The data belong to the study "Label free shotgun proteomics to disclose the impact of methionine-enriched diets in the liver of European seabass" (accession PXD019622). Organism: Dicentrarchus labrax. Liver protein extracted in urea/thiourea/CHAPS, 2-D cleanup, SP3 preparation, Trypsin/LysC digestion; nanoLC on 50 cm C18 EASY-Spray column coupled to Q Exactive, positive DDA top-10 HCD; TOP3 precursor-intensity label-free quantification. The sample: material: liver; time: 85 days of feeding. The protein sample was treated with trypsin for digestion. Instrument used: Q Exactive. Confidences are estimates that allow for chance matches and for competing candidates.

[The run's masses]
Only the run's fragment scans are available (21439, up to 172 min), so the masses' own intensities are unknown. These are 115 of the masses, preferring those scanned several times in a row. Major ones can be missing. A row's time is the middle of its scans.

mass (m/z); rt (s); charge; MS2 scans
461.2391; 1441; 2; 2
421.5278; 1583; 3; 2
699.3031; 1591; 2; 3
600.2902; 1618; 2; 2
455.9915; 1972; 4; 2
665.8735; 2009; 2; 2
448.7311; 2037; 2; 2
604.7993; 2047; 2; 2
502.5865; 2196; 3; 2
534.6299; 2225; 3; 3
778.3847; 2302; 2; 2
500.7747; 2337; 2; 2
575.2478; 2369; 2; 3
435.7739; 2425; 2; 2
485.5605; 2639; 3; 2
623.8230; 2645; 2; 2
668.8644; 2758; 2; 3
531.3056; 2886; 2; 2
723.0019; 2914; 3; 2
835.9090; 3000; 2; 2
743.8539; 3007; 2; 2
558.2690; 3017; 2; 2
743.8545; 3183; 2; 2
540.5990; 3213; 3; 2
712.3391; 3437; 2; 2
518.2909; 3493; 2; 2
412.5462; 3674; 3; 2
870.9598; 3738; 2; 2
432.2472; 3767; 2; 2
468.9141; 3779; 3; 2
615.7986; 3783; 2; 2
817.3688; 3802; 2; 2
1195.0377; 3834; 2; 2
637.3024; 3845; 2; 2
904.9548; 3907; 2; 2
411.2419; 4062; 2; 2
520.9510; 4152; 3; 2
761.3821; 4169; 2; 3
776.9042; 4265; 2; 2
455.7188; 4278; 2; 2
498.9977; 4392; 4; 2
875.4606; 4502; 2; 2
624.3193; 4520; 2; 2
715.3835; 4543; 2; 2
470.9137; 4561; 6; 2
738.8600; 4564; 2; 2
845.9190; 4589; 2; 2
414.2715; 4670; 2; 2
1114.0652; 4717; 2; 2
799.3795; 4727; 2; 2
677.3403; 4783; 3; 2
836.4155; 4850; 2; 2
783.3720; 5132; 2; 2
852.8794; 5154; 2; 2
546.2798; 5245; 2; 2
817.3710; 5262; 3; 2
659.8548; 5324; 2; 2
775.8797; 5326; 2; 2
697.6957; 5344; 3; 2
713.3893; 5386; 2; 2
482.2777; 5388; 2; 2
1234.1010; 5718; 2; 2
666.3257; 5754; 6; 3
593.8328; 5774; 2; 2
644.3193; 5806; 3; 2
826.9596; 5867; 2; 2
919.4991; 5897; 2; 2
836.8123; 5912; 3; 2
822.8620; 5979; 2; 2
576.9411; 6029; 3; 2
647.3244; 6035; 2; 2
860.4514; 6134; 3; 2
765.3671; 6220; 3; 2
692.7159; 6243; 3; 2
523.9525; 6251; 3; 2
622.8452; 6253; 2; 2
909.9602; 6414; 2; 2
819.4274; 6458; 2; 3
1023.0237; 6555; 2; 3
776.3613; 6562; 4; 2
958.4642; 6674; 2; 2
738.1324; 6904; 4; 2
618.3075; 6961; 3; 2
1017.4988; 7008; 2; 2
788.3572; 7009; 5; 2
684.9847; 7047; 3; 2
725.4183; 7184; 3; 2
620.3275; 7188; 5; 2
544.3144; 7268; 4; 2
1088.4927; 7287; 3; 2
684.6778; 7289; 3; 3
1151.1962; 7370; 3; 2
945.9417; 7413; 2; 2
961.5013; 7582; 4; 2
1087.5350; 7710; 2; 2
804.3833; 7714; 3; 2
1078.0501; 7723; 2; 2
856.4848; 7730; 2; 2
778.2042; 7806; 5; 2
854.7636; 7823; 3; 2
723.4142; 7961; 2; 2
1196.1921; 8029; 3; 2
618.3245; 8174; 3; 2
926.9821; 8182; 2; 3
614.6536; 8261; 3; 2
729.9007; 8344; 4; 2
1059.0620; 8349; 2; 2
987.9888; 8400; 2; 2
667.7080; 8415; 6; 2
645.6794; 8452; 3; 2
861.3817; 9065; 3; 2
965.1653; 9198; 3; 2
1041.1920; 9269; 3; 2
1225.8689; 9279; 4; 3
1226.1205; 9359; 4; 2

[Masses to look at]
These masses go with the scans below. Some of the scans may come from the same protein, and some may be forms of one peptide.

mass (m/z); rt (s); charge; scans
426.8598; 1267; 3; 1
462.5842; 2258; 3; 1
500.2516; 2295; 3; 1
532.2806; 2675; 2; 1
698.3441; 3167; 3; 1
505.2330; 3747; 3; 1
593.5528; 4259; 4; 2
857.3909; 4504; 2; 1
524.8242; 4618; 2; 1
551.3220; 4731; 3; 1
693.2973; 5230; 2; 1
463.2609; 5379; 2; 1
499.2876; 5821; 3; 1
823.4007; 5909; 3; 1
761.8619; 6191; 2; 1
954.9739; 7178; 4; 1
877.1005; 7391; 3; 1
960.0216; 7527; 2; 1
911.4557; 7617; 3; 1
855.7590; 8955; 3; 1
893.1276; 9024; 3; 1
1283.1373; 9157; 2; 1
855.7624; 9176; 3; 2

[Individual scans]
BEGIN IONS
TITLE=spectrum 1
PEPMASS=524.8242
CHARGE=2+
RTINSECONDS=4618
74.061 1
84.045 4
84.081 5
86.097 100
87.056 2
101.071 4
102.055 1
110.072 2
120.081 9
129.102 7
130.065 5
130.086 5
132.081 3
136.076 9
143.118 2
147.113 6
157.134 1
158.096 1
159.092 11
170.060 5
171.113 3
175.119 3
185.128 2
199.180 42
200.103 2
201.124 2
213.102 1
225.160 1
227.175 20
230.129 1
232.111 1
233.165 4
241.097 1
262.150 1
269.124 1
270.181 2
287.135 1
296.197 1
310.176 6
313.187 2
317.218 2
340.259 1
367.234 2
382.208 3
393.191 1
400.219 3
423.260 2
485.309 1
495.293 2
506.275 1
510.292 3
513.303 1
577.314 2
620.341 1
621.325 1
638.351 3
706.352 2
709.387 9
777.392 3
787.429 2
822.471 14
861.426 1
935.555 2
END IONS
Ion assignments:
y_1 +K 147.113
y_2 +Y 310.176
y_3 +L 423.260
y_4 +S 510.292
y_5 +Q 638.351
y_6 +A 709.387
y_7 +L 822.471
y_8 +L 935.555
b_2 +IL 227.175
b_3 +L 340.259
y_1-H2O 129.102
y_1-NH3 130.086
y_5-H2O 620.341
y_5-NH3 621.325
a_2 199.180
int LA-CO 157.134
int LA 185.128
int AQ 200.103
int SL 201.124
int AQS-H2O 269.124
int AQS 287.135
int LAQ 313.187
int LAQS 400.219
imm Q-NH3 84.045
imm K-NH3 84.081
imm L/I 86.097
imm Q 101.071
imm Y 136.076
Putative IDs:
  ILLAQSLYK [0.99]
From: Exportin-2 (A0A8C4HZ24)

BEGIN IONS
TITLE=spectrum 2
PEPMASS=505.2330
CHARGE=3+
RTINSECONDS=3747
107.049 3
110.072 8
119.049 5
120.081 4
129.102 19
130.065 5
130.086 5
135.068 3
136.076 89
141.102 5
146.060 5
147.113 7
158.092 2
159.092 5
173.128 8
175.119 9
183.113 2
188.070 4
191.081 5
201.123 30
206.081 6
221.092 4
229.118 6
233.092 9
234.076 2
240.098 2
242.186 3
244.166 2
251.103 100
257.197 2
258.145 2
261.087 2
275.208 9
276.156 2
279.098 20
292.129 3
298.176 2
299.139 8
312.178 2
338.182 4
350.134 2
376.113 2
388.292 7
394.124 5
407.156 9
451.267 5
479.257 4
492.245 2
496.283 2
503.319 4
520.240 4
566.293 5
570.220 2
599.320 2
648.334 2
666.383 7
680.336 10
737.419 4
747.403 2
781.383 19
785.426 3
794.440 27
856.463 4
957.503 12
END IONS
Ion assignments:
y_1 +K 147.113
y_2 +K 275.208
y_3 +I 388.292
y_4 +D 503.319
y_5 +Y 666.383
y_6 +A 737.419
y_7 +G 794.440
y_8 +Y 957.503
y_8^2 479.257
b_2 +DY 279.098
b_3 +D 394.124
y_1-H2O 129.102
y_1-NH3 130.086
y_2-H2O 257.197
b_2-H2O 261.087
b_3-H2O 376.113
a_2 251.103
int DI-CO 201.123
int YG 221.092
int DI 229.118
int IK 242.186
int YGA 292.129
int AYD 350.134
int GAYD 407.156
imm Y 136.076
Putative IDs:
  DYDYYGAYDIKK [0.99]
From: Sarcosine dehydrogenase, mitochondrial (sardh, A0A8C4IHZ6)

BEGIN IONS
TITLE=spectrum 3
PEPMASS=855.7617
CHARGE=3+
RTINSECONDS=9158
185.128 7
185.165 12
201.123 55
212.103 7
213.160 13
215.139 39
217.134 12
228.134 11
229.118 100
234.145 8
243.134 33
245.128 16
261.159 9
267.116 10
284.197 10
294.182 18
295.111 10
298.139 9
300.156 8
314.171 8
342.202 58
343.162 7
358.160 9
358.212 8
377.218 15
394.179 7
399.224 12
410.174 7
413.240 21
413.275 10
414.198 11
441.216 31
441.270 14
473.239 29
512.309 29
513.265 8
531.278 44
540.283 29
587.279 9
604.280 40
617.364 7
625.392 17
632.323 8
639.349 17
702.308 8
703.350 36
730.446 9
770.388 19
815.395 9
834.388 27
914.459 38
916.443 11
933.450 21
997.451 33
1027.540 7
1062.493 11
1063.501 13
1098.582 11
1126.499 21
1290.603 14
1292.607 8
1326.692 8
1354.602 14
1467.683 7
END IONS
Ion assignments:
y_2 +FK 294.182
y_3 +M[+15.9949] 441.216
y_4 +Y 604.280
y_5 +V 703.350
y_6 +M 834.388
y_7 +Y 997.451
y_8 +E 1126.499
y_10 +DL 1354.602
y_11 +I 1467.683
b_2 +VE 229.118
b_3 +I 342.202
b_4 +V 441.270
b_5 +A 512.309
b_6 +I 625.392
b_10 1098.582
b_12 +ID 1326.692
y_3-CH4SO 377.218
y_4-CH4SO 540.283
y_5-CH4SO 639.349
y_6-CH4SO 770.388
y_7-CH4SO 933.450
y_8-CH4SO 1062.493
y_10-CH4SO 1290.603
a_2 201.123
a_4 413.275
int AI 185.128
int IV-CO 185.165
int IV 213.160
int EI-CO 215.139
int PF-CO 217.134
int IN 228.134
int EI 243.134
int PF 245.128
int FI 261.159
int YM-CO 267.116
int IVA 284.197
int YM 295.111
int IND 343.162
int DLE 358.160
int PFI 358.212
int YMV 394.179
int VYM[+15.9949] 410.174
int EIVA 413.240
int AIND 414.198
int DPFI 473.239
y_8-CH4SO M+1 1063.501
Putative IDs:
  VEIVAINDPFIDLEYMVYM[+15.9949]FK [0.99]
From: Glyceraldehyde-3-phosphate dehydrogenase (A0A8C4DCF7)

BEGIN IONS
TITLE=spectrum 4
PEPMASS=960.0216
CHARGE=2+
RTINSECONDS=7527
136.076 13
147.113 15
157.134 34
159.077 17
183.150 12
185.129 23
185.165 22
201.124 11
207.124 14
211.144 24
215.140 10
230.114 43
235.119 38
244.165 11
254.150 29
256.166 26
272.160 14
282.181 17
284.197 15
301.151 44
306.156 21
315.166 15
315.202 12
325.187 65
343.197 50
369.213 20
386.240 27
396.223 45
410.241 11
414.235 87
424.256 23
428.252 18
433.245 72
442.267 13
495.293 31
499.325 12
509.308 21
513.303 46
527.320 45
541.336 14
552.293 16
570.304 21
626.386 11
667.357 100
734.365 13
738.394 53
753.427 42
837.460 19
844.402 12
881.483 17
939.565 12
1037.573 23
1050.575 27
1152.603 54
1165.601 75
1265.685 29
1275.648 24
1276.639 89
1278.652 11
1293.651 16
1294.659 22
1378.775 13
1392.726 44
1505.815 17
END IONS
Ion assignments:
y_4 433.245
y_5 +H 570.304
y_6 +P 667.357
y_7 +A 738.394
y_8 +V 837.460
y_11 +GGV 1050.575
y_12 +N[+0.9840] 1165.601
y_13 +Q 1293.651
y_14 +V 1392.726
y_15 +L 1505.815
b_2 +AI 185.129
b_3 +S 272.160
b_4 +A 343.197
b_5 +A 414.235
b_6 +L 527.320
b_7 +V 626.386
y_13-NH3 1276.639
b_3-H2O 254.150
b_4-H2O 325.187
b_5-H2O 396.223
b_6-H2O 509.308
a_2 157.134
a_3 244.165
a_4 315.202
a_5 386.240
a_6 499.325
int SA 159.077
int PL-CO 183.150
int IS 201.124
int PH-CO 207.124
int PL 211.144
int SAA 230.114
int PH 235.119
int AAL 256.166
int ALV 284.197
int APH 306.156
y_13 M+1 1294.659
Putative IDs:
  AISAALVQN[+0.9840]GGVVAPHPLGF [0.99]
From: Very long-chain specific acyl-CoA dehydrogenase, mitochondrial (acadvl, A0A8C4NIA6)

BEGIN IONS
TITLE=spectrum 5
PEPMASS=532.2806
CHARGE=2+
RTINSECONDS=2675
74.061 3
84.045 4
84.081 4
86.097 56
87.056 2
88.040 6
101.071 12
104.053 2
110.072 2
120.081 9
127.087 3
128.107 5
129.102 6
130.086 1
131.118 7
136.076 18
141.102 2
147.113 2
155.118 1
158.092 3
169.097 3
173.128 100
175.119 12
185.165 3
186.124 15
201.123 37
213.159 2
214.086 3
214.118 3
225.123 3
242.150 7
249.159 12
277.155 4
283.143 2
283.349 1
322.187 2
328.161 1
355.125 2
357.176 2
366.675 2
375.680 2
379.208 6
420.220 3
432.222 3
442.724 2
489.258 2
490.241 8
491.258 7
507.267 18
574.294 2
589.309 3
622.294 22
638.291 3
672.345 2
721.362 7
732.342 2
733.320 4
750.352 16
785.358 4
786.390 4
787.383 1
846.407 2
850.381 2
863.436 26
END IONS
Ion assignments:
y_1 +R 175.119
y_2 +F 322.187
y_3 +G 379.208
y_4 +Q 507.267
y_5 +D 622.294
y_6 +Q 750.352
y_6^2 375.680
y_7 +L 863.436
y_7^2 432.222
b_2 +TV 201.123
y_1-NH3 158.092
y_4-H2O 489.258
y_4-NH3 490.241
y_6-H2O 732.342
y_6-NH3 733.320
y_6-H2O^2 366.675
y_7-NH3 846.407
a_1 74.061
a_2 173.128
int VL-CO 185.165
int VL 213.159
int LQ 242.150
int LQD 357.176
imm Q-NH3 84.045
imm L/I 86.097
imm D 88.040
imm Q 101.071
imm F 120.081
Putative IDs:
  TVLQDQGFR [0.99]
From: Sarcosine dehydrogenase, mitochondrial (sardh, A0A8C4IHZ6)

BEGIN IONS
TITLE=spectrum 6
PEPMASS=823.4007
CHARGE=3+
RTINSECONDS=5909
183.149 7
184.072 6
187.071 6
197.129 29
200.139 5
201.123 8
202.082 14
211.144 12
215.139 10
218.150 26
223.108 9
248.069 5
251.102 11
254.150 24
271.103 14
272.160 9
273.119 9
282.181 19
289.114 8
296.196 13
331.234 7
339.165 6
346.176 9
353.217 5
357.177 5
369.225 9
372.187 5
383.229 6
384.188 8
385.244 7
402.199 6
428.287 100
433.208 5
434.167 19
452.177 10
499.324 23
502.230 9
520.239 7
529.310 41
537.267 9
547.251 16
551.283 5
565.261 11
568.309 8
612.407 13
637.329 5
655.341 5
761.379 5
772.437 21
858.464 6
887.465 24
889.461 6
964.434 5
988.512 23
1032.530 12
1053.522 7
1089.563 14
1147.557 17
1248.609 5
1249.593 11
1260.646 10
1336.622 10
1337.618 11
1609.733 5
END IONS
Ion assignments:
y_2 +AK 218.150
y_3 +L 331.234
y_4 +P 428.287
y_5 +A 499.324
y_6 +L 612.407
y_7 +C[+57.0215] 772.437
y_8 +N[+0.9840] 887.465
y_9 +T 988.512
y_10 +T 1089.563
y_11 +C[+57.0215] 1249.593
y_12 +S 1336.622
b_2 +YS 251.102
b_4 +NS 452.177
b_5 +L 565.261
b_7 +PV 761.379
y_2-H2O 200.139
y_2-NH3 201.123
b_4-H2O 434.167
b_5-H2O 547.251
a_2 223.108
a_5 537.267
int LP-CO 183.149
int SN-H2O 184.072
int PV 197.129
int SN 202.082
int LP 211.144
int SC[+57.0215] 248.069
int SNS-H2O 271.103
int SNA 273.119
int LAP 282.181
int SNS 289.114
int PVV 296.196
int APLA 353.217
int VSNA 372.187
int PVVS 383.229
int SNSL 402.199
int PVVSNA 568.309
y_12 M+1 1337.618
Putative IDs:
  YSNSLPVVSNASC[+57.0215]TTN[+0.9840]C[+57.0215]LAPLAK [0.99]
From: Glyceraldehyde-3-phosphate dehydrogenase (A0A8C4DCF7)

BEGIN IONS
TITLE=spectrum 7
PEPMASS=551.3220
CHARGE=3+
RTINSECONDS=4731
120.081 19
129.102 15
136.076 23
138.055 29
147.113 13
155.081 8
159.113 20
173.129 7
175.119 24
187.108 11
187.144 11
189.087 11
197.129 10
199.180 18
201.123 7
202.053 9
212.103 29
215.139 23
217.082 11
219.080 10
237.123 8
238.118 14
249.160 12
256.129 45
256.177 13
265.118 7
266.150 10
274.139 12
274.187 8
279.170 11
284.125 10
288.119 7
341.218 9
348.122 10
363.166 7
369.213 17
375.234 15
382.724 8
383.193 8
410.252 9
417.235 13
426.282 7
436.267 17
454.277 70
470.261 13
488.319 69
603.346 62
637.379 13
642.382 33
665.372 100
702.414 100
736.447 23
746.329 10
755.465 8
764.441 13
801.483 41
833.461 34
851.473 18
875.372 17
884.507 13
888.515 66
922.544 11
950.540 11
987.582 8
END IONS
Ion assignments:
y_1 +R 175.119
y_2 +V 274.187
y_3 +T 375.234
y_4 +L 488.319
y_5 +D 603.346
y_6 +V 702.414
y_7 +V 801.483
y_8 +S 888.515
y_9 +V 987.582
b_2 +RV 256.177
b_4 +PT 454.277
b_6 +PN 665.372
b_7 +V 764.441
b_7^2 382.724
b_8 +S 851.473
b_9 +V 950.540
b_2-NH3^2 120.081
b_4-H2O 436.267
b_8-H2O 833.461
b_8-H2O^2 417.235
a_4 426.282
a_6 637.379
a_7 736.447
a_9 922.544
int VS-CO 159.113
int TV-CO 173.129
int VS 187.108
int LT-CO 187.144
int VP 197.129
int TV 201.123
int PN 212.103
int LT 215.139
Putative IDs:
  RVPTPNVSVVDLTVR [0.99]
From: Glyceraldehyde-3-phosphate dehydrogenase (A0A8C4DCF7)

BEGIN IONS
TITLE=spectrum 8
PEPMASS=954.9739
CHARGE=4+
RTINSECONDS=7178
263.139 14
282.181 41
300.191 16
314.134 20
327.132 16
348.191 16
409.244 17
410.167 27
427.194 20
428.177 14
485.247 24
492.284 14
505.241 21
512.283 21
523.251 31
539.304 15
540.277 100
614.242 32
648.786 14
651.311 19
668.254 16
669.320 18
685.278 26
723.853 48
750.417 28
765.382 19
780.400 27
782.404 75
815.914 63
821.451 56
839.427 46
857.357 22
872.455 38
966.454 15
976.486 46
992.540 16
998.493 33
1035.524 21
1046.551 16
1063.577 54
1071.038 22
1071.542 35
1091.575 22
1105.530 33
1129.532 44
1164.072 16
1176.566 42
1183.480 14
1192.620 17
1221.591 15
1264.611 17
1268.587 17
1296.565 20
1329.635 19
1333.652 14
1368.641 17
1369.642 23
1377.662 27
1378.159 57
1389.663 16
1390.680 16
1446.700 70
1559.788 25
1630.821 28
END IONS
Ion assignments:
y_4 539.304
y_6 +NW 839.427
y_7 +H 976.486
y_8 +E 1105.530
y_9 +A 1176.566
y_13 1446.700
y_13^2 723.853
y_14 +I 1559.788
y_14^2 780.400
y_15 +A 1630.821
y_15^2 815.914
y_16^2 +L 872.455
y_18^2 +YY 1035.524
y_19^2 +A 1071.038
y_21^2 +GE 1164.072
y_23^2 +SN 1264.611
y_25^2 +PE 1377.662
b_7 669.320
b_8 +L 782.404
b_10 +PL 992.540
b_11 +A 1063.577
y_25-H2O^2 1368.641
b_7-H2O 651.311
b_8-NH3 765.382
b_11-NH3 1046.551
int PLA 282.181
int PES 314.134
int YY 327.132
int YLA 348.191
int PGSAN 427.194
int PESN 428.177
int PGSANL 540.277
int PESNGE 614.242
y_19^2 M+1 1071.542
y_25^2 M+1 1378.159
Putative IDs:
  LEPGSANLPLAPESNGEAYYLAIGGGVAEHNWNHIR [0.99]
From: Sarcosine dehydrogenase, mitochondrial (sardh, A0A8C4IHZ6)
Probably mixed in: LVSLSEQNLVDC[+57.0215]SRPEGNEGC[+57.0215]NGGLMDQAFQYVK, 4+, precursor 954.44. Ions: b_3 300.191, y_3 409.244, y_8 998.493, y_9 1129.532

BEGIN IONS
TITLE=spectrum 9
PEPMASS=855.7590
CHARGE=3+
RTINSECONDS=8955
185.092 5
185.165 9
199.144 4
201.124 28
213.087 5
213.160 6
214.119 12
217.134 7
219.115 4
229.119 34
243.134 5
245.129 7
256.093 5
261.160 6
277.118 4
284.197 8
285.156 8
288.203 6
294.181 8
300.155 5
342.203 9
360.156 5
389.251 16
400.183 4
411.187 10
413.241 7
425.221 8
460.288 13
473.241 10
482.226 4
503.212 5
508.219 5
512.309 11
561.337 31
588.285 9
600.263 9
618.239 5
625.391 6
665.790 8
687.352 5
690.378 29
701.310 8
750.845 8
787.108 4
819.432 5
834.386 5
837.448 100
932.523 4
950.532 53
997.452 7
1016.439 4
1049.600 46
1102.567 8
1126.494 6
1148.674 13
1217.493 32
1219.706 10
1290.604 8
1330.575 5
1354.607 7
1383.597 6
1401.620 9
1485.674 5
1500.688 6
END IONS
The same precursor as scan 3, but 3 min earlier. A modification may sit on another residue here, which would move the fragments between the two sites. The peaks in common include that scan's b_3, b_5, b_6, y_2, y_6, y_7, y_8 and y_10.
Ion assignments:
y_2 +FK 294.181
y_3 +M 425.221
y_4 +Y 588.285
y_5 +V 687.352
y_6 +M[+15.9949] 834.386
y_7 +Y 997.452
y_8 +E 1126.494
y_10 +DL 1354.607
b_2 +VE 229.119
b_3 +I 342.203
b_5 +VA 512.309
b_6 +I 625.391
y_10-CH4SO 1290.604
a_2 201.124
int IVA 284.197
int DPF 360.156
int EIVA 413.241
int DPFI 473.241
Putative IDs:
  VEIVAINDPFIDLEYM[+15.9949]VYMFK [0.99]
From: Glyceraldehyde-3-phosphate dehydrogenase (A0A8C4DCF7)

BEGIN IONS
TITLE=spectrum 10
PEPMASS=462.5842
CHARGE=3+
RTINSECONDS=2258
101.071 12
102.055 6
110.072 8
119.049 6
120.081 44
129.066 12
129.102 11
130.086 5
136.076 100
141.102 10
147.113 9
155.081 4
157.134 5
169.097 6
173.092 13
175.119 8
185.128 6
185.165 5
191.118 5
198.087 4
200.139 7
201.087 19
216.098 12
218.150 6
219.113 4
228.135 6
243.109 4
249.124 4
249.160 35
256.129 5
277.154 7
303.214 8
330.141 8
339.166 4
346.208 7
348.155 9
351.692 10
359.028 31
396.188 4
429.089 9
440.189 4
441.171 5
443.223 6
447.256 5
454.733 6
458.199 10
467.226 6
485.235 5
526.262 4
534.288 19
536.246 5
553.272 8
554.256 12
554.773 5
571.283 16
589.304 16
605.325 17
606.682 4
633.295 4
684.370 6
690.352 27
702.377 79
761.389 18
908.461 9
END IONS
Ion assignments:
y_1 +K 147.113
y_2 +A 218.150
y_4 +GA 346.208
y_5 +T 447.256
y_6 +S 534.288
y_7 +A 605.325
y_8 +P 702.377
y_8^2 351.692
b_2 +GA 129.066
b_3 +S 216.098
b_5 +QN 458.199
b_6 +I 571.283
b_7 +I 684.370
y_1-H2O 129.102
y_1-NH3 130.086
y_2-H2O 200.139
b_3-H2O 198.087
b_5-H2O 440.189
b_5-NH3 441.171
b_6-H2O 553.272
b_6-NH3 554.256
a_2 101.071
int PAS 256.129
int SQN 330.141
int SQNI 443.223
int PASTGA 485.235
Putative IDs:
  GASQNIIPASTGAAK [0.99]
From: Glyceraldehyde-3-phosphate dehydrogenase (A0A8C4DCF7)
Probably mixed in: YLAEFATGNDRK, 3+, precursor 462.23. Ions: b_2 277.154, y_2 303.214, y_5 589.304, y_6 690.352, y_7 761.389, y_8 908.461

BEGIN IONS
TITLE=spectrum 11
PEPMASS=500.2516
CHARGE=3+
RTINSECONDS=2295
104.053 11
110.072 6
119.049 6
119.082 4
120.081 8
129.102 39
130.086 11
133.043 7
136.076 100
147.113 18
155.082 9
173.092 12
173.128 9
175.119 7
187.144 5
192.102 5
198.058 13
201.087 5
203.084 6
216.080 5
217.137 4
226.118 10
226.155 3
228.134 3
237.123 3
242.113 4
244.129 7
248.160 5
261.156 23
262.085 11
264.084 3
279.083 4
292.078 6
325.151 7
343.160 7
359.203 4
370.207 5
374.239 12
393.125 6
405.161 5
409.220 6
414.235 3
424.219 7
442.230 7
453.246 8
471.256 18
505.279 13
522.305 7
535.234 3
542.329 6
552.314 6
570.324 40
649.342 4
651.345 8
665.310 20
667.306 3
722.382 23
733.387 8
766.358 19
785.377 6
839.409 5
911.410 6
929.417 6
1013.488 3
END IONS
Ion assignments:
y_1 +K 147.113
y_2 +N 261.156
y_3 +L 374.239
y_4 +M 505.279
y_5 +C[+57.0215] 665.310
y_6 +T 766.358
y_7 +Y 929.417
b_2 +KP 226.155
b_4 +GS 370.207
b_5 +T 471.256
b_6 +V 570.324
b_7 +Y 733.387
y_1-H2O 129.102
y_1-NH3 130.086
y_2-NH3 244.129
y_7-H2O 911.410
b_5-H2O 453.246
b_6-H2O 552.314
a_6 542.329
int PG 155.082
int LN 228.134
int PGS 242.113
int TC[+57.0215] 262.085
int C[+57.0215]M-CO 264.084
int C[+57.0215]M 292.078
int PGST 343.160
int TC[+57.0215]M 393.125
int C[+57.0215]ML 405.161
int PGSTV 442.230
imm M 104.053
imm C(cam) 133.043
imm Y 136.076
Putative IDs:
  KPGSTVYTC[+57.0215]MLNK [0.99]
From: Sarcosine dehydrogenase, mitochondrial (sardh, A0A8C4IHZ6)

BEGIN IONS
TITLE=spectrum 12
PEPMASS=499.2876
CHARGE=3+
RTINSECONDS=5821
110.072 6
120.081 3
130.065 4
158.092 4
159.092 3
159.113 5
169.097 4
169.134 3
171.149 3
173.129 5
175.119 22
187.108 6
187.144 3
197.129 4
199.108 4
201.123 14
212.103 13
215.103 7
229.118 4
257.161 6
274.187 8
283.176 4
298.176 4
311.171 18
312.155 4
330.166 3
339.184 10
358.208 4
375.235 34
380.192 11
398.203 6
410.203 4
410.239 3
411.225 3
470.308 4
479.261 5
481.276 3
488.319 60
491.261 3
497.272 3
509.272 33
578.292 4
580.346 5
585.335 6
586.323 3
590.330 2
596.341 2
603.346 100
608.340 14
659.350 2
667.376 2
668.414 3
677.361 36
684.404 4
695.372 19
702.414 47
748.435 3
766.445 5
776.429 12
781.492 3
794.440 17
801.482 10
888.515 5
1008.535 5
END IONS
Compared with scan 7, the neutral mass is about 156.10 Da lighter. Shared peaks include scan 7's y_1, y_2, y_3, y_4, y_5, y_6, y_7 and y_8. Shifted by that mass: scan 7's b_4 to 298.176 (b_3 here), b_6 to 509.272 (b_5 here), b_7 to 608.340 (b_6 here), b_8 to 695.372 (b_7 here), b_9 to 794.440 (b_8 here).
Ion assignments:
y_1 +R 175.119
y_2 +V 274.187
y_3 +T 375.235
y_4 +L 488.319
y_5 +D 603.346
y_6 +V 702.414
y_7 +V 801.482
y_8 +S 888.515
b_2 +VP 197.129
b_3 +T 298.176
b_5 +PN 509.272
b_6 +V 608.340
b_7 +S 695.372
b_8 +V 794.440
b_10 +VD 1008.535
y_1-NH3 158.092
y_2-NH3 257.161
y_3-NH3 358.208
y_4-H2O 470.308
y_5-H2O 585.335
y_5-NH3 586.323
y_6-H2O 684.404
b_5-H2O 491.261
b_6-H2O 590.330
b_7-H2O 677.361
b_8-H2O 776.429
a_2 169.134
a_5 481.276
a_6 580.346
a_7 667.376
a_8 766.445
int VS-CO 159.113
int VS-H2O 169.097
int TV-CO 173.129
int VS 187.108
int PT 199.108
int TV 201.123
int PN 212.103
int VD 215.103
int DL 229.118
int PNV 311.171
int DLT-H2O 312.155
int DLT 330.166
int PNVS 398.203
int PTPN 410.203
int PNVSV 497.272
int PNVSVV 596.341
Putative IDs:
  VPTPNVSVVDLTVR [0.98]
From: Glyceraldehyde-3-phosphate dehydrogenase (A0A8C4DCF7)

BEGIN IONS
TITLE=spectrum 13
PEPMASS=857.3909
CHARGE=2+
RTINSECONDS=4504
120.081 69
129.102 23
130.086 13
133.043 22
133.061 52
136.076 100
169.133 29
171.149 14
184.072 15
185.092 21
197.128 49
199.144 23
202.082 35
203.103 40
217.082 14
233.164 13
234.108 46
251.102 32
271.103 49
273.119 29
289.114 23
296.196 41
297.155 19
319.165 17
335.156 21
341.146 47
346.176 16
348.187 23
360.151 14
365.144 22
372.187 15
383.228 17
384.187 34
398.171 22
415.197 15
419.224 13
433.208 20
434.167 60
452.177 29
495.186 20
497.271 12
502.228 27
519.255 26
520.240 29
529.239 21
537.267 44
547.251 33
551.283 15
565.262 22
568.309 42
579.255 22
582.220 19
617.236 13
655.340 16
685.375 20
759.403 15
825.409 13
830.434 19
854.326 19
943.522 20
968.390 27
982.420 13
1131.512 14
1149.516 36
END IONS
Compared with scan 6, the neutral mass is about 754.41 Da lighter. Shared peaks include scan 6's b_2, b_4 and b_5. Moved by the same mass: scan 6's y_10 to 335.156 (y_3 here), y_11 to 495.186 (y_4 here), y_12 to 582.220 (y_5 here).
Ion assignments:
y_1 +N 133.061
y_2 +T 234.108
y_3 +T 335.156
y_4 +C[+57.0215] 495.186
y_5 +S 582.220
y_8 +SNA 854.326
y_11 +PVV 1149.516
b_2 +YS 251.102
b_3 +N 365.144
b_4 +S 452.177
b_5 +L 565.262
y_2-NH3 217.082
y_11-H2O 1131.512
b_4-H2O 434.167
b_5-H2O 547.251
a_5 537.267
int SNS-H2O 271.103
int SNA 273.119
int SNS 289.114
int PVV 296.196
int SNAS 360.151
int VSNA 372.187
int PVVS 383.228
int PVVSN 497.271
int PVVSNA 568.309
imm C(cam) 133.043
imm Y 136.076
Putative IDs:
  YSNSLPVVSNASC[+57.0215]TTN [0.99]
From: Glyceraldehyde-3-phosphate dehydrogenase (A0A8C4DCF7)

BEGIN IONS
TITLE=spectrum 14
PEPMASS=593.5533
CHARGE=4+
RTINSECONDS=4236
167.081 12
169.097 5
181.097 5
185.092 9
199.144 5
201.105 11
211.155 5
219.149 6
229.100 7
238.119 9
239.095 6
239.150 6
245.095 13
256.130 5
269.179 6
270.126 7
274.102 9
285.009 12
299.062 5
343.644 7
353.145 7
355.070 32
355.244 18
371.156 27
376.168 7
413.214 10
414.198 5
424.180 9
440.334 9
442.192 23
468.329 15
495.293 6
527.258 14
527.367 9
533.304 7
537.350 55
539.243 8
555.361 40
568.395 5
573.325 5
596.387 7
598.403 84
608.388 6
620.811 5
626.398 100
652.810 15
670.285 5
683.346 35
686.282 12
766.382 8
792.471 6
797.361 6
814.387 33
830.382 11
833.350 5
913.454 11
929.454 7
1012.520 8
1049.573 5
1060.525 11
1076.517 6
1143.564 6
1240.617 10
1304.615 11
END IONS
Ion assignments:
y_3 +HEK 413.214
y_4 +N 527.258
y_6 +GV 683.346
y_7 +M 814.387
y_8 +V 913.454
y_9 +F 1060.525
y_11 +PM[+15.9949] 1304.615
y_11^2 652.810
b_3 +RVV 355.244
b_4 +I 468.329
b_5 +S 555.361
b_6 +A 626.398
y_7-NH3 797.361
y_10-CH4SO 1143.564
y_11-CH4SO 1240.617
y_11-CH4SO^2 620.811
b_2-NH3 239.150
b_5-H2O 537.350
b_5-H2O^2 269.179
b_6-H2O 608.388
b_8-H2O 792.471
b_11-H2O 1049.573
a_4 440.334
a_5 527.367
a_6 598.403
int PS-H2O 167.081
int AP 169.097
int PS 185.092
int VV 199.144
int SAP-H2O 238.119
int PM[+15.9949] 245.095
int SAP 256.130
int SAD 274.102
int PSAD 371.156
int PSADA 442.192
int PSADAP 539.243
Putative IDs:
  RVVISAPSADAPM[+15.9949]FVMGVNHEK [0.90]
  RVVISAPSADAPMFVM[+15.9949]GVNHEK [0.05]
From: Glyceraldehyde-3-phosphate dehydrogenase (A0A8C4DCF7)

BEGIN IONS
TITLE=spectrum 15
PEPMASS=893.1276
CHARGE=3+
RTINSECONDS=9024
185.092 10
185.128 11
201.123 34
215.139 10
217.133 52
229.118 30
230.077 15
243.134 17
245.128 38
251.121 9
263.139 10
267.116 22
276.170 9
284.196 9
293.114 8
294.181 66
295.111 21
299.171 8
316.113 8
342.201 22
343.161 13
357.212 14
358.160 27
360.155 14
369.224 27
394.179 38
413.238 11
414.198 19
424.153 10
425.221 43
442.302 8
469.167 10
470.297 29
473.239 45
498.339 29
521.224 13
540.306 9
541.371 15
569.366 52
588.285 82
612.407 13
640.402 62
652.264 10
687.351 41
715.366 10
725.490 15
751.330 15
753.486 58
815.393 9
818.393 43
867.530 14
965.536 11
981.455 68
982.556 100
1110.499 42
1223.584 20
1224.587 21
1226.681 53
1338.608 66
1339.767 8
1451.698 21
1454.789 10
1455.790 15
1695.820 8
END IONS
Compared with scan 9, this peptide measures about 112.11 Da heavier. Recurring here: scan 9's y_2, y_3, y_4 and y_5.
Ion assignments:
y_2 +FK 294.181
y_3 +M 425.221
y_4 +Y 588.285
y_5 +V 687.351
y_6 +M 818.393
y_7 +Y 981.455
y_8 +E 1110.499
y_9 +L 1223.584
y_10 +D 1338.608
y_11 +I 1451.698
y_13 +PF 1695.820
b_3 +KVE 357.212
b_4 +I 470.297
b_5 +V 569.366
b_6 +A 640.402
b_7 +I 753.486
b_8 +N 867.530
b_9 +D 982.556
b_10^2 +P 540.306
b_11 +F 1226.681
b_12 +I 1339.767
b_13 +D 1454.789
y_2-H2O 276.170
b_9-NH3 965.536
a_4 442.302
a_5 541.371
a_6 612.407
a_7 725.490
int AI 185.128
int VE-CO 201.123
int EI-CO 215.139
int PF-CO 217.133
int VE 229.118
int ND 230.077
int EI 243.134
int PF 245.128
int VY 263.139
int YM-CO 267.116
int IVA 284.196
int EY 293.114
int YM 295.111
int AIN 299.171
int VEI 342.201
int IND 343.161
int DLE 358.160
int DPF 360.155
int YMV 394.179
int EIVA 413.238
int AIND 414.198
int EYM 424.153
int DPFI 473.239
int DLEY 521.224
int PFIDLE 715.366
y_9 M+1 1224.587
b_13 M+1 1455.790
Putative IDs:
  KVEIVAINDPFIDLEYMVYMFK [0.99]
From: Glyceraldehyde-3-phosphate dehydrogenase (A0A8C4DCF7)

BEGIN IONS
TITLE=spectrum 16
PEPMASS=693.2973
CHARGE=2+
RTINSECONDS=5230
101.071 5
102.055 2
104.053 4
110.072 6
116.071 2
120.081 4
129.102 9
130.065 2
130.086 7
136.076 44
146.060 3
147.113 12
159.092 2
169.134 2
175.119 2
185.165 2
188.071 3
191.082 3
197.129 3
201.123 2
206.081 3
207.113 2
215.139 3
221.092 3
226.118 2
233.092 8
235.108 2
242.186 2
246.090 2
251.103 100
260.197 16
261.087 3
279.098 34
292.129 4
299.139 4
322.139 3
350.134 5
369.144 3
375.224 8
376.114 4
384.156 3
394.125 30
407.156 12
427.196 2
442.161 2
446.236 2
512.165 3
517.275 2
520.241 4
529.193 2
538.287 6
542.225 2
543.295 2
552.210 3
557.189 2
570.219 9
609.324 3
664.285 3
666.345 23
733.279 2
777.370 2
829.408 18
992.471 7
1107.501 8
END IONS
Relative to scan 2, the neutral mass is about 128.10 Da lighter. Shared peaks include that scan's b_2, b_3 and y_1. Moved by the same mass: that scan's y_3 to 260.197 (y_2 here), y_4 to 375.224 (y_3 here), y_5 to 538.287 (y_4 here), y_6 to 609.324 (y_5 here), y_7 to 666.345 (y_6 here).
Ion assignments:
y_1 +K 147.113
y_2 +I 260.197
y_3 +D 375.224
y_4 +Y 538.287
y_5 +A 609.324
y_6 +G 666.345
y_7 +Y 829.408
y_8 +Y 992.471
y_9 +D 1107.501
b_2 +DY 279.098
b_3 +D 394.125
b_4 +Y 557.189
y_1-H2O 129.102
y_1-NH3 130.086
y_2-H2O 242.186
b_2-H2O 261.087
b_3-H2O 376.114
a_2 251.103
a_4 529.193
int AY-CO 207.113
int YG 221.092
int AY 235.108
int YGA 292.129
int AYD 350.134
int YYG 384.156
int GAYD 407.156
int YDY 442.161
imm Y 136.076
Putative IDs:
  DYDYYGAYDIK [0.99]
From: Sarcosine dehydrogenase, mitochondrial (sardh, A0A8C4IHZ6)

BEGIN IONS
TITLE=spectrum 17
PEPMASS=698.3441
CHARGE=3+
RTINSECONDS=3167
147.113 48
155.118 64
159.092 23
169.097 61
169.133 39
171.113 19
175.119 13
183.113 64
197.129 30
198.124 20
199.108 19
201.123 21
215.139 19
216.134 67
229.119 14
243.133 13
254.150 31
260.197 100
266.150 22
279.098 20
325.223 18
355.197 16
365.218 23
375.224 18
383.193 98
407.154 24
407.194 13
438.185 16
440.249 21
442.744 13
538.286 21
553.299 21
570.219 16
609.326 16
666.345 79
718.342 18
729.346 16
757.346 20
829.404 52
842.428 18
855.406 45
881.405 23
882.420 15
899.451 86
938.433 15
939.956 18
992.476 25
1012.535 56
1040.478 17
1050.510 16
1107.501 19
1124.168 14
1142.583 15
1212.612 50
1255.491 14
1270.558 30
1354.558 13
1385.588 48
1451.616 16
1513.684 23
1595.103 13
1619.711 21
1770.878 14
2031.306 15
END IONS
Against scan 16, this peptide measures about 707.43 Da heavier. Recurring here: scan 16's y_2, y_3, y_4, y_5, y_6, y_7, y_8 and y_9.
Ion assignments:
y_1 +K 147.113
y_2 +I 260.197
y_3 +D 375.224
y_4 +Y 538.286
y_5 +A 609.326
y_6 +G 666.345
y_7 +Y 829.404
y_8 +Y 992.476
y_9 +D 1107.501
y_10 +Y 1270.558
y_11 +D 1385.588
y_12 +K 1513.684
y_12^2 757.346
y_14^2 +PV 855.406
b_2 +SK 216.134
b_2-H2O 198.124
b_2-NH3 199.108
int PAP 266.150
int PVK 325.223
int PAPV 365.218
int GAYD 407.154
int KDY 407.194
int PVKD 440.249
int PVKDYD 718.342
Putative IDs:
  SKPAPVKDYDYYGAYDIK [0.99]
From: Sarcosine dehydrogenase, mitochondrial (sardh, A0A8C4IHZ6)

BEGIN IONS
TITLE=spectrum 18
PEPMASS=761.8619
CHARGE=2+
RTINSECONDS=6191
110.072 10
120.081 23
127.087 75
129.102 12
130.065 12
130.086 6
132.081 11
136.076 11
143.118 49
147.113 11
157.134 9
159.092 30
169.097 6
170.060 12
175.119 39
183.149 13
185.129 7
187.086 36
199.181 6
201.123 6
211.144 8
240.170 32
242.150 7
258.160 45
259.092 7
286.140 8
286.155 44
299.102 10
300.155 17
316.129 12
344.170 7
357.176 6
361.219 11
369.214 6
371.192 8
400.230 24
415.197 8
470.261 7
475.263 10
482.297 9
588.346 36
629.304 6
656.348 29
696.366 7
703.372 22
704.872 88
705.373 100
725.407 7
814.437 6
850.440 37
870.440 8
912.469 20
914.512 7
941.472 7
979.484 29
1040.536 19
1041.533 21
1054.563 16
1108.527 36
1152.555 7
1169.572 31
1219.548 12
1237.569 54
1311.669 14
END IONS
Ion assignments:
y_1 +R 175.119
y_3 +SV 361.219
y_4 +N 475.263
y_5 +L 588.346
y_6 +D 703.372
y_7 +F 850.440
y_8 +E 979.484
y_9 +E 1108.527
y_10 +E 1237.569
b_2 +VW 286.155
b_3 +E 415.197
y_10-H2O 1219.548
a_2 258.160
imm F 120.081
imm W 159.092
Putative IDs:
  VWEEEFDLNSVR [0.99]
From: V-rel avian reticuloendotheliosis viral oncogene homolog A (A0A8P4KK93)

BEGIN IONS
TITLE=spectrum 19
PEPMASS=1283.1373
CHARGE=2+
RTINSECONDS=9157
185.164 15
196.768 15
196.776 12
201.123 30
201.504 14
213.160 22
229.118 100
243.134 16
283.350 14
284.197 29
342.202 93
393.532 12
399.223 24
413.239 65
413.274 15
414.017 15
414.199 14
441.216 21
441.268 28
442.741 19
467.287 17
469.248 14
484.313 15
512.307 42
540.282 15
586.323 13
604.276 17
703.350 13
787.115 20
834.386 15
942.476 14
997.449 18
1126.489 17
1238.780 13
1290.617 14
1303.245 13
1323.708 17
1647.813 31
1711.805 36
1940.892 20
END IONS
Same neutral mass as scan 3, at another charge and at about the same time. Recurring here: scan 3's b_4, b_5, y_3, y_4, y_5, y_6, y_7 and y_8.
Ion assignments:
y_3 +M[+15.9949]FK 441.216
y_4 +Y 604.276
y_5 +V 703.350
y_6 +M 834.386
y_7 +Y 997.449
y_8 +E 1126.489
y_13 1711.805
y_15 +ND 1940.892
b_2 +VE 229.118
b_3 +I 342.202
b_4 +V 441.268
b_5 +A 512.307
y_4-CH4SO 540.282
y_13-CH4SO 1647.813
a_2 201.123
a_4 413.274
a_5 484.313
int IV-CO 185.164
int IV 213.160
int EI 243.134
int IVA 284.197
int EIVA 413.239
int AIND 414.199
int PFIDL 586.323
Putative IDs:
  VEIVAINDPFIDLEYMVYM[+15.9949]FK [0.99]
From: Glyceraldehyde-3-phosphate dehydrogenase (A0A8C4DCF7)

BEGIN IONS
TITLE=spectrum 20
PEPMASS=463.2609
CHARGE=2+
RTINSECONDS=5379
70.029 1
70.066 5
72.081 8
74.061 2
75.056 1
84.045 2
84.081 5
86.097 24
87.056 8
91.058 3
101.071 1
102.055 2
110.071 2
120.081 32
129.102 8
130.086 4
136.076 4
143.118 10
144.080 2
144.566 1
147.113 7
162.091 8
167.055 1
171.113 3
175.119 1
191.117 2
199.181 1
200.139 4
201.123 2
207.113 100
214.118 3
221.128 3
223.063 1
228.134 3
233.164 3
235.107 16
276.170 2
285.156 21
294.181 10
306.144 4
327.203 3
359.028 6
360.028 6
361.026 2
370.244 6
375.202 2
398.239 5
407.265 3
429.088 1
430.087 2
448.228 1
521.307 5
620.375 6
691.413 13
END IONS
Ion assignments:
y_1 +K 147.113
y_2 +F 294.181
y_3 +I 407.265
y_4 +N 521.307
y_5 +V 620.375
y_6 +A 691.413
b_2 +SF 235.107
b_3 +A 306.144
y_1-H2O 129.102
y_1-NH3 130.086
y_2-H2O 276.170
a_2 207.113
int AV-CO 143.118
int AV 171.113
int NI-CO 200.139
int VN 214.118
int NI 228.134
int AVN 285.156
int VNI 327.203
int NIF 375.202
int AVNI 398.239
imm V 72.081
imm K-NH3 84.081
imm L/I 86.097
imm N 87.056
imm F 120.081
Putative IDs:
  SFAVNIFK [0.99]
From: Very long-chain specific acyl-CoA dehydrogenase, mitochondrial (acadvl, A0A8C4NIA6)

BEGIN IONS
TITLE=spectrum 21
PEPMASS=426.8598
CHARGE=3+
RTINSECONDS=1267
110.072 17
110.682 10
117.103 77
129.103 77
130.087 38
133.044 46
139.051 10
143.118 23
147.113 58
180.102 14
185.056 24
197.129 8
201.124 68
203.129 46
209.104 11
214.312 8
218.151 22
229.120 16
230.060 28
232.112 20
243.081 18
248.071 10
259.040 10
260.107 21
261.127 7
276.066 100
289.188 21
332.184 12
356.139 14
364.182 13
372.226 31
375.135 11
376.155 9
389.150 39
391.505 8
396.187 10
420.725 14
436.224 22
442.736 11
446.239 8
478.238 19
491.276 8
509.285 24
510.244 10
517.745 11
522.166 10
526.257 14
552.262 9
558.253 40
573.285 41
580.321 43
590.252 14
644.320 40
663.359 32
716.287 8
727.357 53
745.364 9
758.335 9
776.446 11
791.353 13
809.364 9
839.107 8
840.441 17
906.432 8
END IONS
Ion assignments:
y_1 +K 147.113
y_2 +A 218.151
y_3 +A 289.188
y_4 +M[+15.9949] 436.224
y_5 +H 573.285
y_6 +A 644.320
y_7 +M[+15.9949] 791.353
y_10^2 +C[+57.0215]DL 590.252
b_2 +VC[+57.0215] 260.107
b_3 +D 375.135
y_1-H2O 129.103
y_1-NH3 130.087
y_2-NH3 201.124
y_4-CH4SO 372.226
y_5-CH4SO 509.285
y_6-CH4SO 580.321
y_7-CH4SO 727.357
y_8-CH4SO 840.441
y_10-CH4SO^2 558.253
a_2 232.112
int M[+15.9949]AH 356.139
int DLM[+15.9949] 376.155
int C[+57.0215]DL 389.150
imm H 110.072
imm C(cam) 133.044
Putative IDs:
  VC[+57.0215]DLM[+15.9949]AHM[+15.9949]AAK [0.99]
From: Glyceraldehyde-3-phosphate dehydrogenase (A0A8C4DCF7)

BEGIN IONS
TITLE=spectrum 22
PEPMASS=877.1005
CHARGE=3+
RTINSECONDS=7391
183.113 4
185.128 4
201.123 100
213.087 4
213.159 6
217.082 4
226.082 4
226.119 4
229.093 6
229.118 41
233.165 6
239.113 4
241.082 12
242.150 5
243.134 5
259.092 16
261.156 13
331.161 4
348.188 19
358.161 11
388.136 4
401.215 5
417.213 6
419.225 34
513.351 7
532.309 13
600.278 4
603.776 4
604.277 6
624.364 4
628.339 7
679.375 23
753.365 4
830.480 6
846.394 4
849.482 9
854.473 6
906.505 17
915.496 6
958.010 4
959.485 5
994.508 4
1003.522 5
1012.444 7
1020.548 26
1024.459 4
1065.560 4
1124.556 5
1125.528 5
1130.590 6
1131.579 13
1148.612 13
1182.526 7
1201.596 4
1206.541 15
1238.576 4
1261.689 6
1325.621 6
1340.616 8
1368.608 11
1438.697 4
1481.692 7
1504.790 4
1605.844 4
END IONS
Ion assignments:
y_2 +NK 261.156
y_3 +S 348.188
y_4 +A 419.225
y_5 +I 532.309
y_6 +F 679.375
y_8 +GL 849.482
y_9 +G 906.505
y_10 +N 1020.548
y_11 +Q 1148.612
y_12 +I 1261.689
y_14 +GW 1504.790
y_15 +T 1605.844
b_2 +DL 229.118
b_3 +E 358.161
b_9 1024.459
b_11 +TG 1182.526
b_12 +W 1368.608
b_13 +I 1481.692
y_3-NH3 331.161
y_4-H2O 401.215
y_10-NH3 1003.522
y_11-H2O 1130.590
y_11-NH3 1131.579
a_2 201.123
a_12 1340.616
int IA 185.128
int NGG 229.093
int HT 239.113
int EE-H2O 241.082
int IQ 242.150
int LE 243.134
int EE 259.092
int EEE 388.136
Putative IDs:
  DLEEETGLHTGWIQNGGLFIASNK [0.99]
From: Sarcosine dehydrogenase, mitochondrial (sardh, A0A8C4IHZ6)

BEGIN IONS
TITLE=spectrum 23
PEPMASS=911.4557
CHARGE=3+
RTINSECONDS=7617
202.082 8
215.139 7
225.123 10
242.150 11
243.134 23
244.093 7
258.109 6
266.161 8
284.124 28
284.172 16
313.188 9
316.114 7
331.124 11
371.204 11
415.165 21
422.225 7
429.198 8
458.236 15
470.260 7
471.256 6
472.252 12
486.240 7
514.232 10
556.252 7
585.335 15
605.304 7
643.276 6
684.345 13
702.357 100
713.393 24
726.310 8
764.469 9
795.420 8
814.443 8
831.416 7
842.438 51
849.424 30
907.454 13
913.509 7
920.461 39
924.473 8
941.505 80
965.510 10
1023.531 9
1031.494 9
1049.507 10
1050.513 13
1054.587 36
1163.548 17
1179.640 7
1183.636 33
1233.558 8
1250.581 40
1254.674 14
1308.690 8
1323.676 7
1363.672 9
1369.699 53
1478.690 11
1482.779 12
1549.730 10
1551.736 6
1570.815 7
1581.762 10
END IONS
Ion assignments:
y_2 +HK 284.172
y_3 +S 371.204
y_4 +S 458.236
y_5 +F 605.304
y_6 +P 702.357
y_7 +F 849.424
y_8 +A 920.461
y_9 +E 1049.507
y_10 +N 1163.548
y_11 +S 1250.581
y_12 +L 1363.672
y_13 +D 1478.690
y_14 +A 1549.730
b_4 472.252
b_5 +L 585.335
b_6 +Q 713.393
b_7 +E 842.438
b_8 +V 941.505
b_8^2 471.256
b_9 +L 1054.587
b_10 +E 1183.636
b_11 +A 1254.674
b_12 +D 1369.699
b_13 +L 1482.779
y_2-H2O 266.161
y_6-H2O 684.345
y_7-H2O 831.416
y_9-H2O 1031.494
y_11-NH3 1233.558
b_8-NH3 924.473
a_7 814.443
a_8 913.509
int SN 202.082
int LE-CO 215.139
int LE-H2O 225.123
int LQ 242.150
int LE 243.134
int NE 244.093
int QE 258.109
int EAD 316.114
int SNE 331.124
int LEAD 429.198
int EVLQ 470.260
int PFSSH 556.252
y_9 M+1 1050.513
Putative IDs:
  SREVLQEVLEADLSNEAFPFSSHK [0.99]
From: Sarcosine dehydrogenase, mitochondrial (sardh, A0A8C4IHZ6)

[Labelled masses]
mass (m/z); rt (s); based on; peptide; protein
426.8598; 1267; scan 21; VC[+57.0215]DLM[+15.9949]AHM[+15.9949]AAK; Glyceraldehyde-3-phosphate dehydrogenase (A0A8C4DCF7)
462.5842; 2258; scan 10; GASQNIIPASTGAAK; Glyceraldehyde-3-phosphate dehydrogenase (A0A8C4DCF7)
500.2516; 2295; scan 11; KPGSTVYTC[+57.0215]MLNK; sardh
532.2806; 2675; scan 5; TVLQDQGFR; sardh
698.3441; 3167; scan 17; SKPAPVKDYDYYGAYDIK; sardh
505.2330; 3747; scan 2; DYDYYGAYDIKK; sardh
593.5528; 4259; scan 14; RVVISAPSADAPM[+15.9949]FVMGVNHEK (site uncertain); Glyceraldehyde-3-phosphate dehydrogenase (A0A8C4DCF7)
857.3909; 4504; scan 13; YSNSLPVVSNASC[+57.0215]TTN; Glyceraldehyde-3-phosphate dehydrogenase (A0A8C4DCF7)
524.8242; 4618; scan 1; ILLAQSLYK; Exportin-2 (A0A8C4HZ24)
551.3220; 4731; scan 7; RVPTPNVSVVDLTVR; Glyceraldehyde-3-phosphate dehydrogenase (A0A8C4DCF7)
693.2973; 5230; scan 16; DYDYYGAYDIK; sardh
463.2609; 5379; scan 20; SFAVNIFK; acadvl
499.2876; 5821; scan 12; VPTPNVSVVDLTVR; Glyceraldehyde-3-phosphate dehydrogenase (A0A8C4DCF7)
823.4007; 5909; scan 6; YSNSLPVVSNASC[+57.0215]TTN[+0.9840]C[+57.0215]LAPLAK; Glyceraldehyde-3-phosphate dehydrogenase (A0A8C4DCF7)
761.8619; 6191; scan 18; VWEEEFDLNSVR; V-rel avian reticuloendotheliosis viral oncogene homolog A (A0A8P4KK93)
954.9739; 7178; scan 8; LEPGSANLPLAPESNGEAYYLAIGGGVAEHNWNHIR; sardh
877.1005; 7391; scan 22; DLEEETGLHTGWIQNGGLFIASNK; sardh
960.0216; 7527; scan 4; AISAALVQN[+0.9840]GGVVAPHPLGF; acadvl
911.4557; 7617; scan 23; SREVLQEVLEADLSNEAFPFSSHK; sardh
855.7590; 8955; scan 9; VEIVAINDPFIDLEYM[+15.9949]VYMFK; Glyceraldehyde-3-phosphate dehydrogenase (A0A8C4DCF7)
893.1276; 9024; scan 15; KVEIVAINDPFIDLEYMVYMFK; Glyceraldehyde-3-phosphate dehydrogenase (A0A8C4DCF7)
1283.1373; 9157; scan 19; VEIVAINDPFIDLEYMVYM[+15.9949]FK; Glyceraldehyde-3-phosphate dehydrogenase (A0A8C4DCF7)
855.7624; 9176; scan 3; VEIVAINDPFIDLEYMVYM[+15.9949]FK; Glyceraldehyde-3-phosphate dehydrogenase (A0A8C4DCF7)

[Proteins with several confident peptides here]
- Scans 2, 5, 8, 11, 16, 17, 22 and 23: 8 peptides of Sarcosine dehydrogenase, mitochondrial (sardh, A0A8C4IHZ6). These scans cover residues 133-156, 511-529, 598-610, 623-667 and 687-710 of its 916 residues.
- Scans 3, 6, 7, 9, 10, 12, 13, 14, 15, 19 and 21: 9 peptides of Glyceraldehyde-3-phosphate dehydrogenase (A0A8C4DCF7). These scans cover residues 56-77, 147-191, 230-244, 263-277 and 353-363 of its 364 residues.
- Scans 4 and 20: 2 peptides of Very long-chain specific acyl-CoA dehydrogenase, mitochondrial (acadvl, A0A8C4NIA6). These scans cover residues 72-79 and 636-655 of its 655 residues.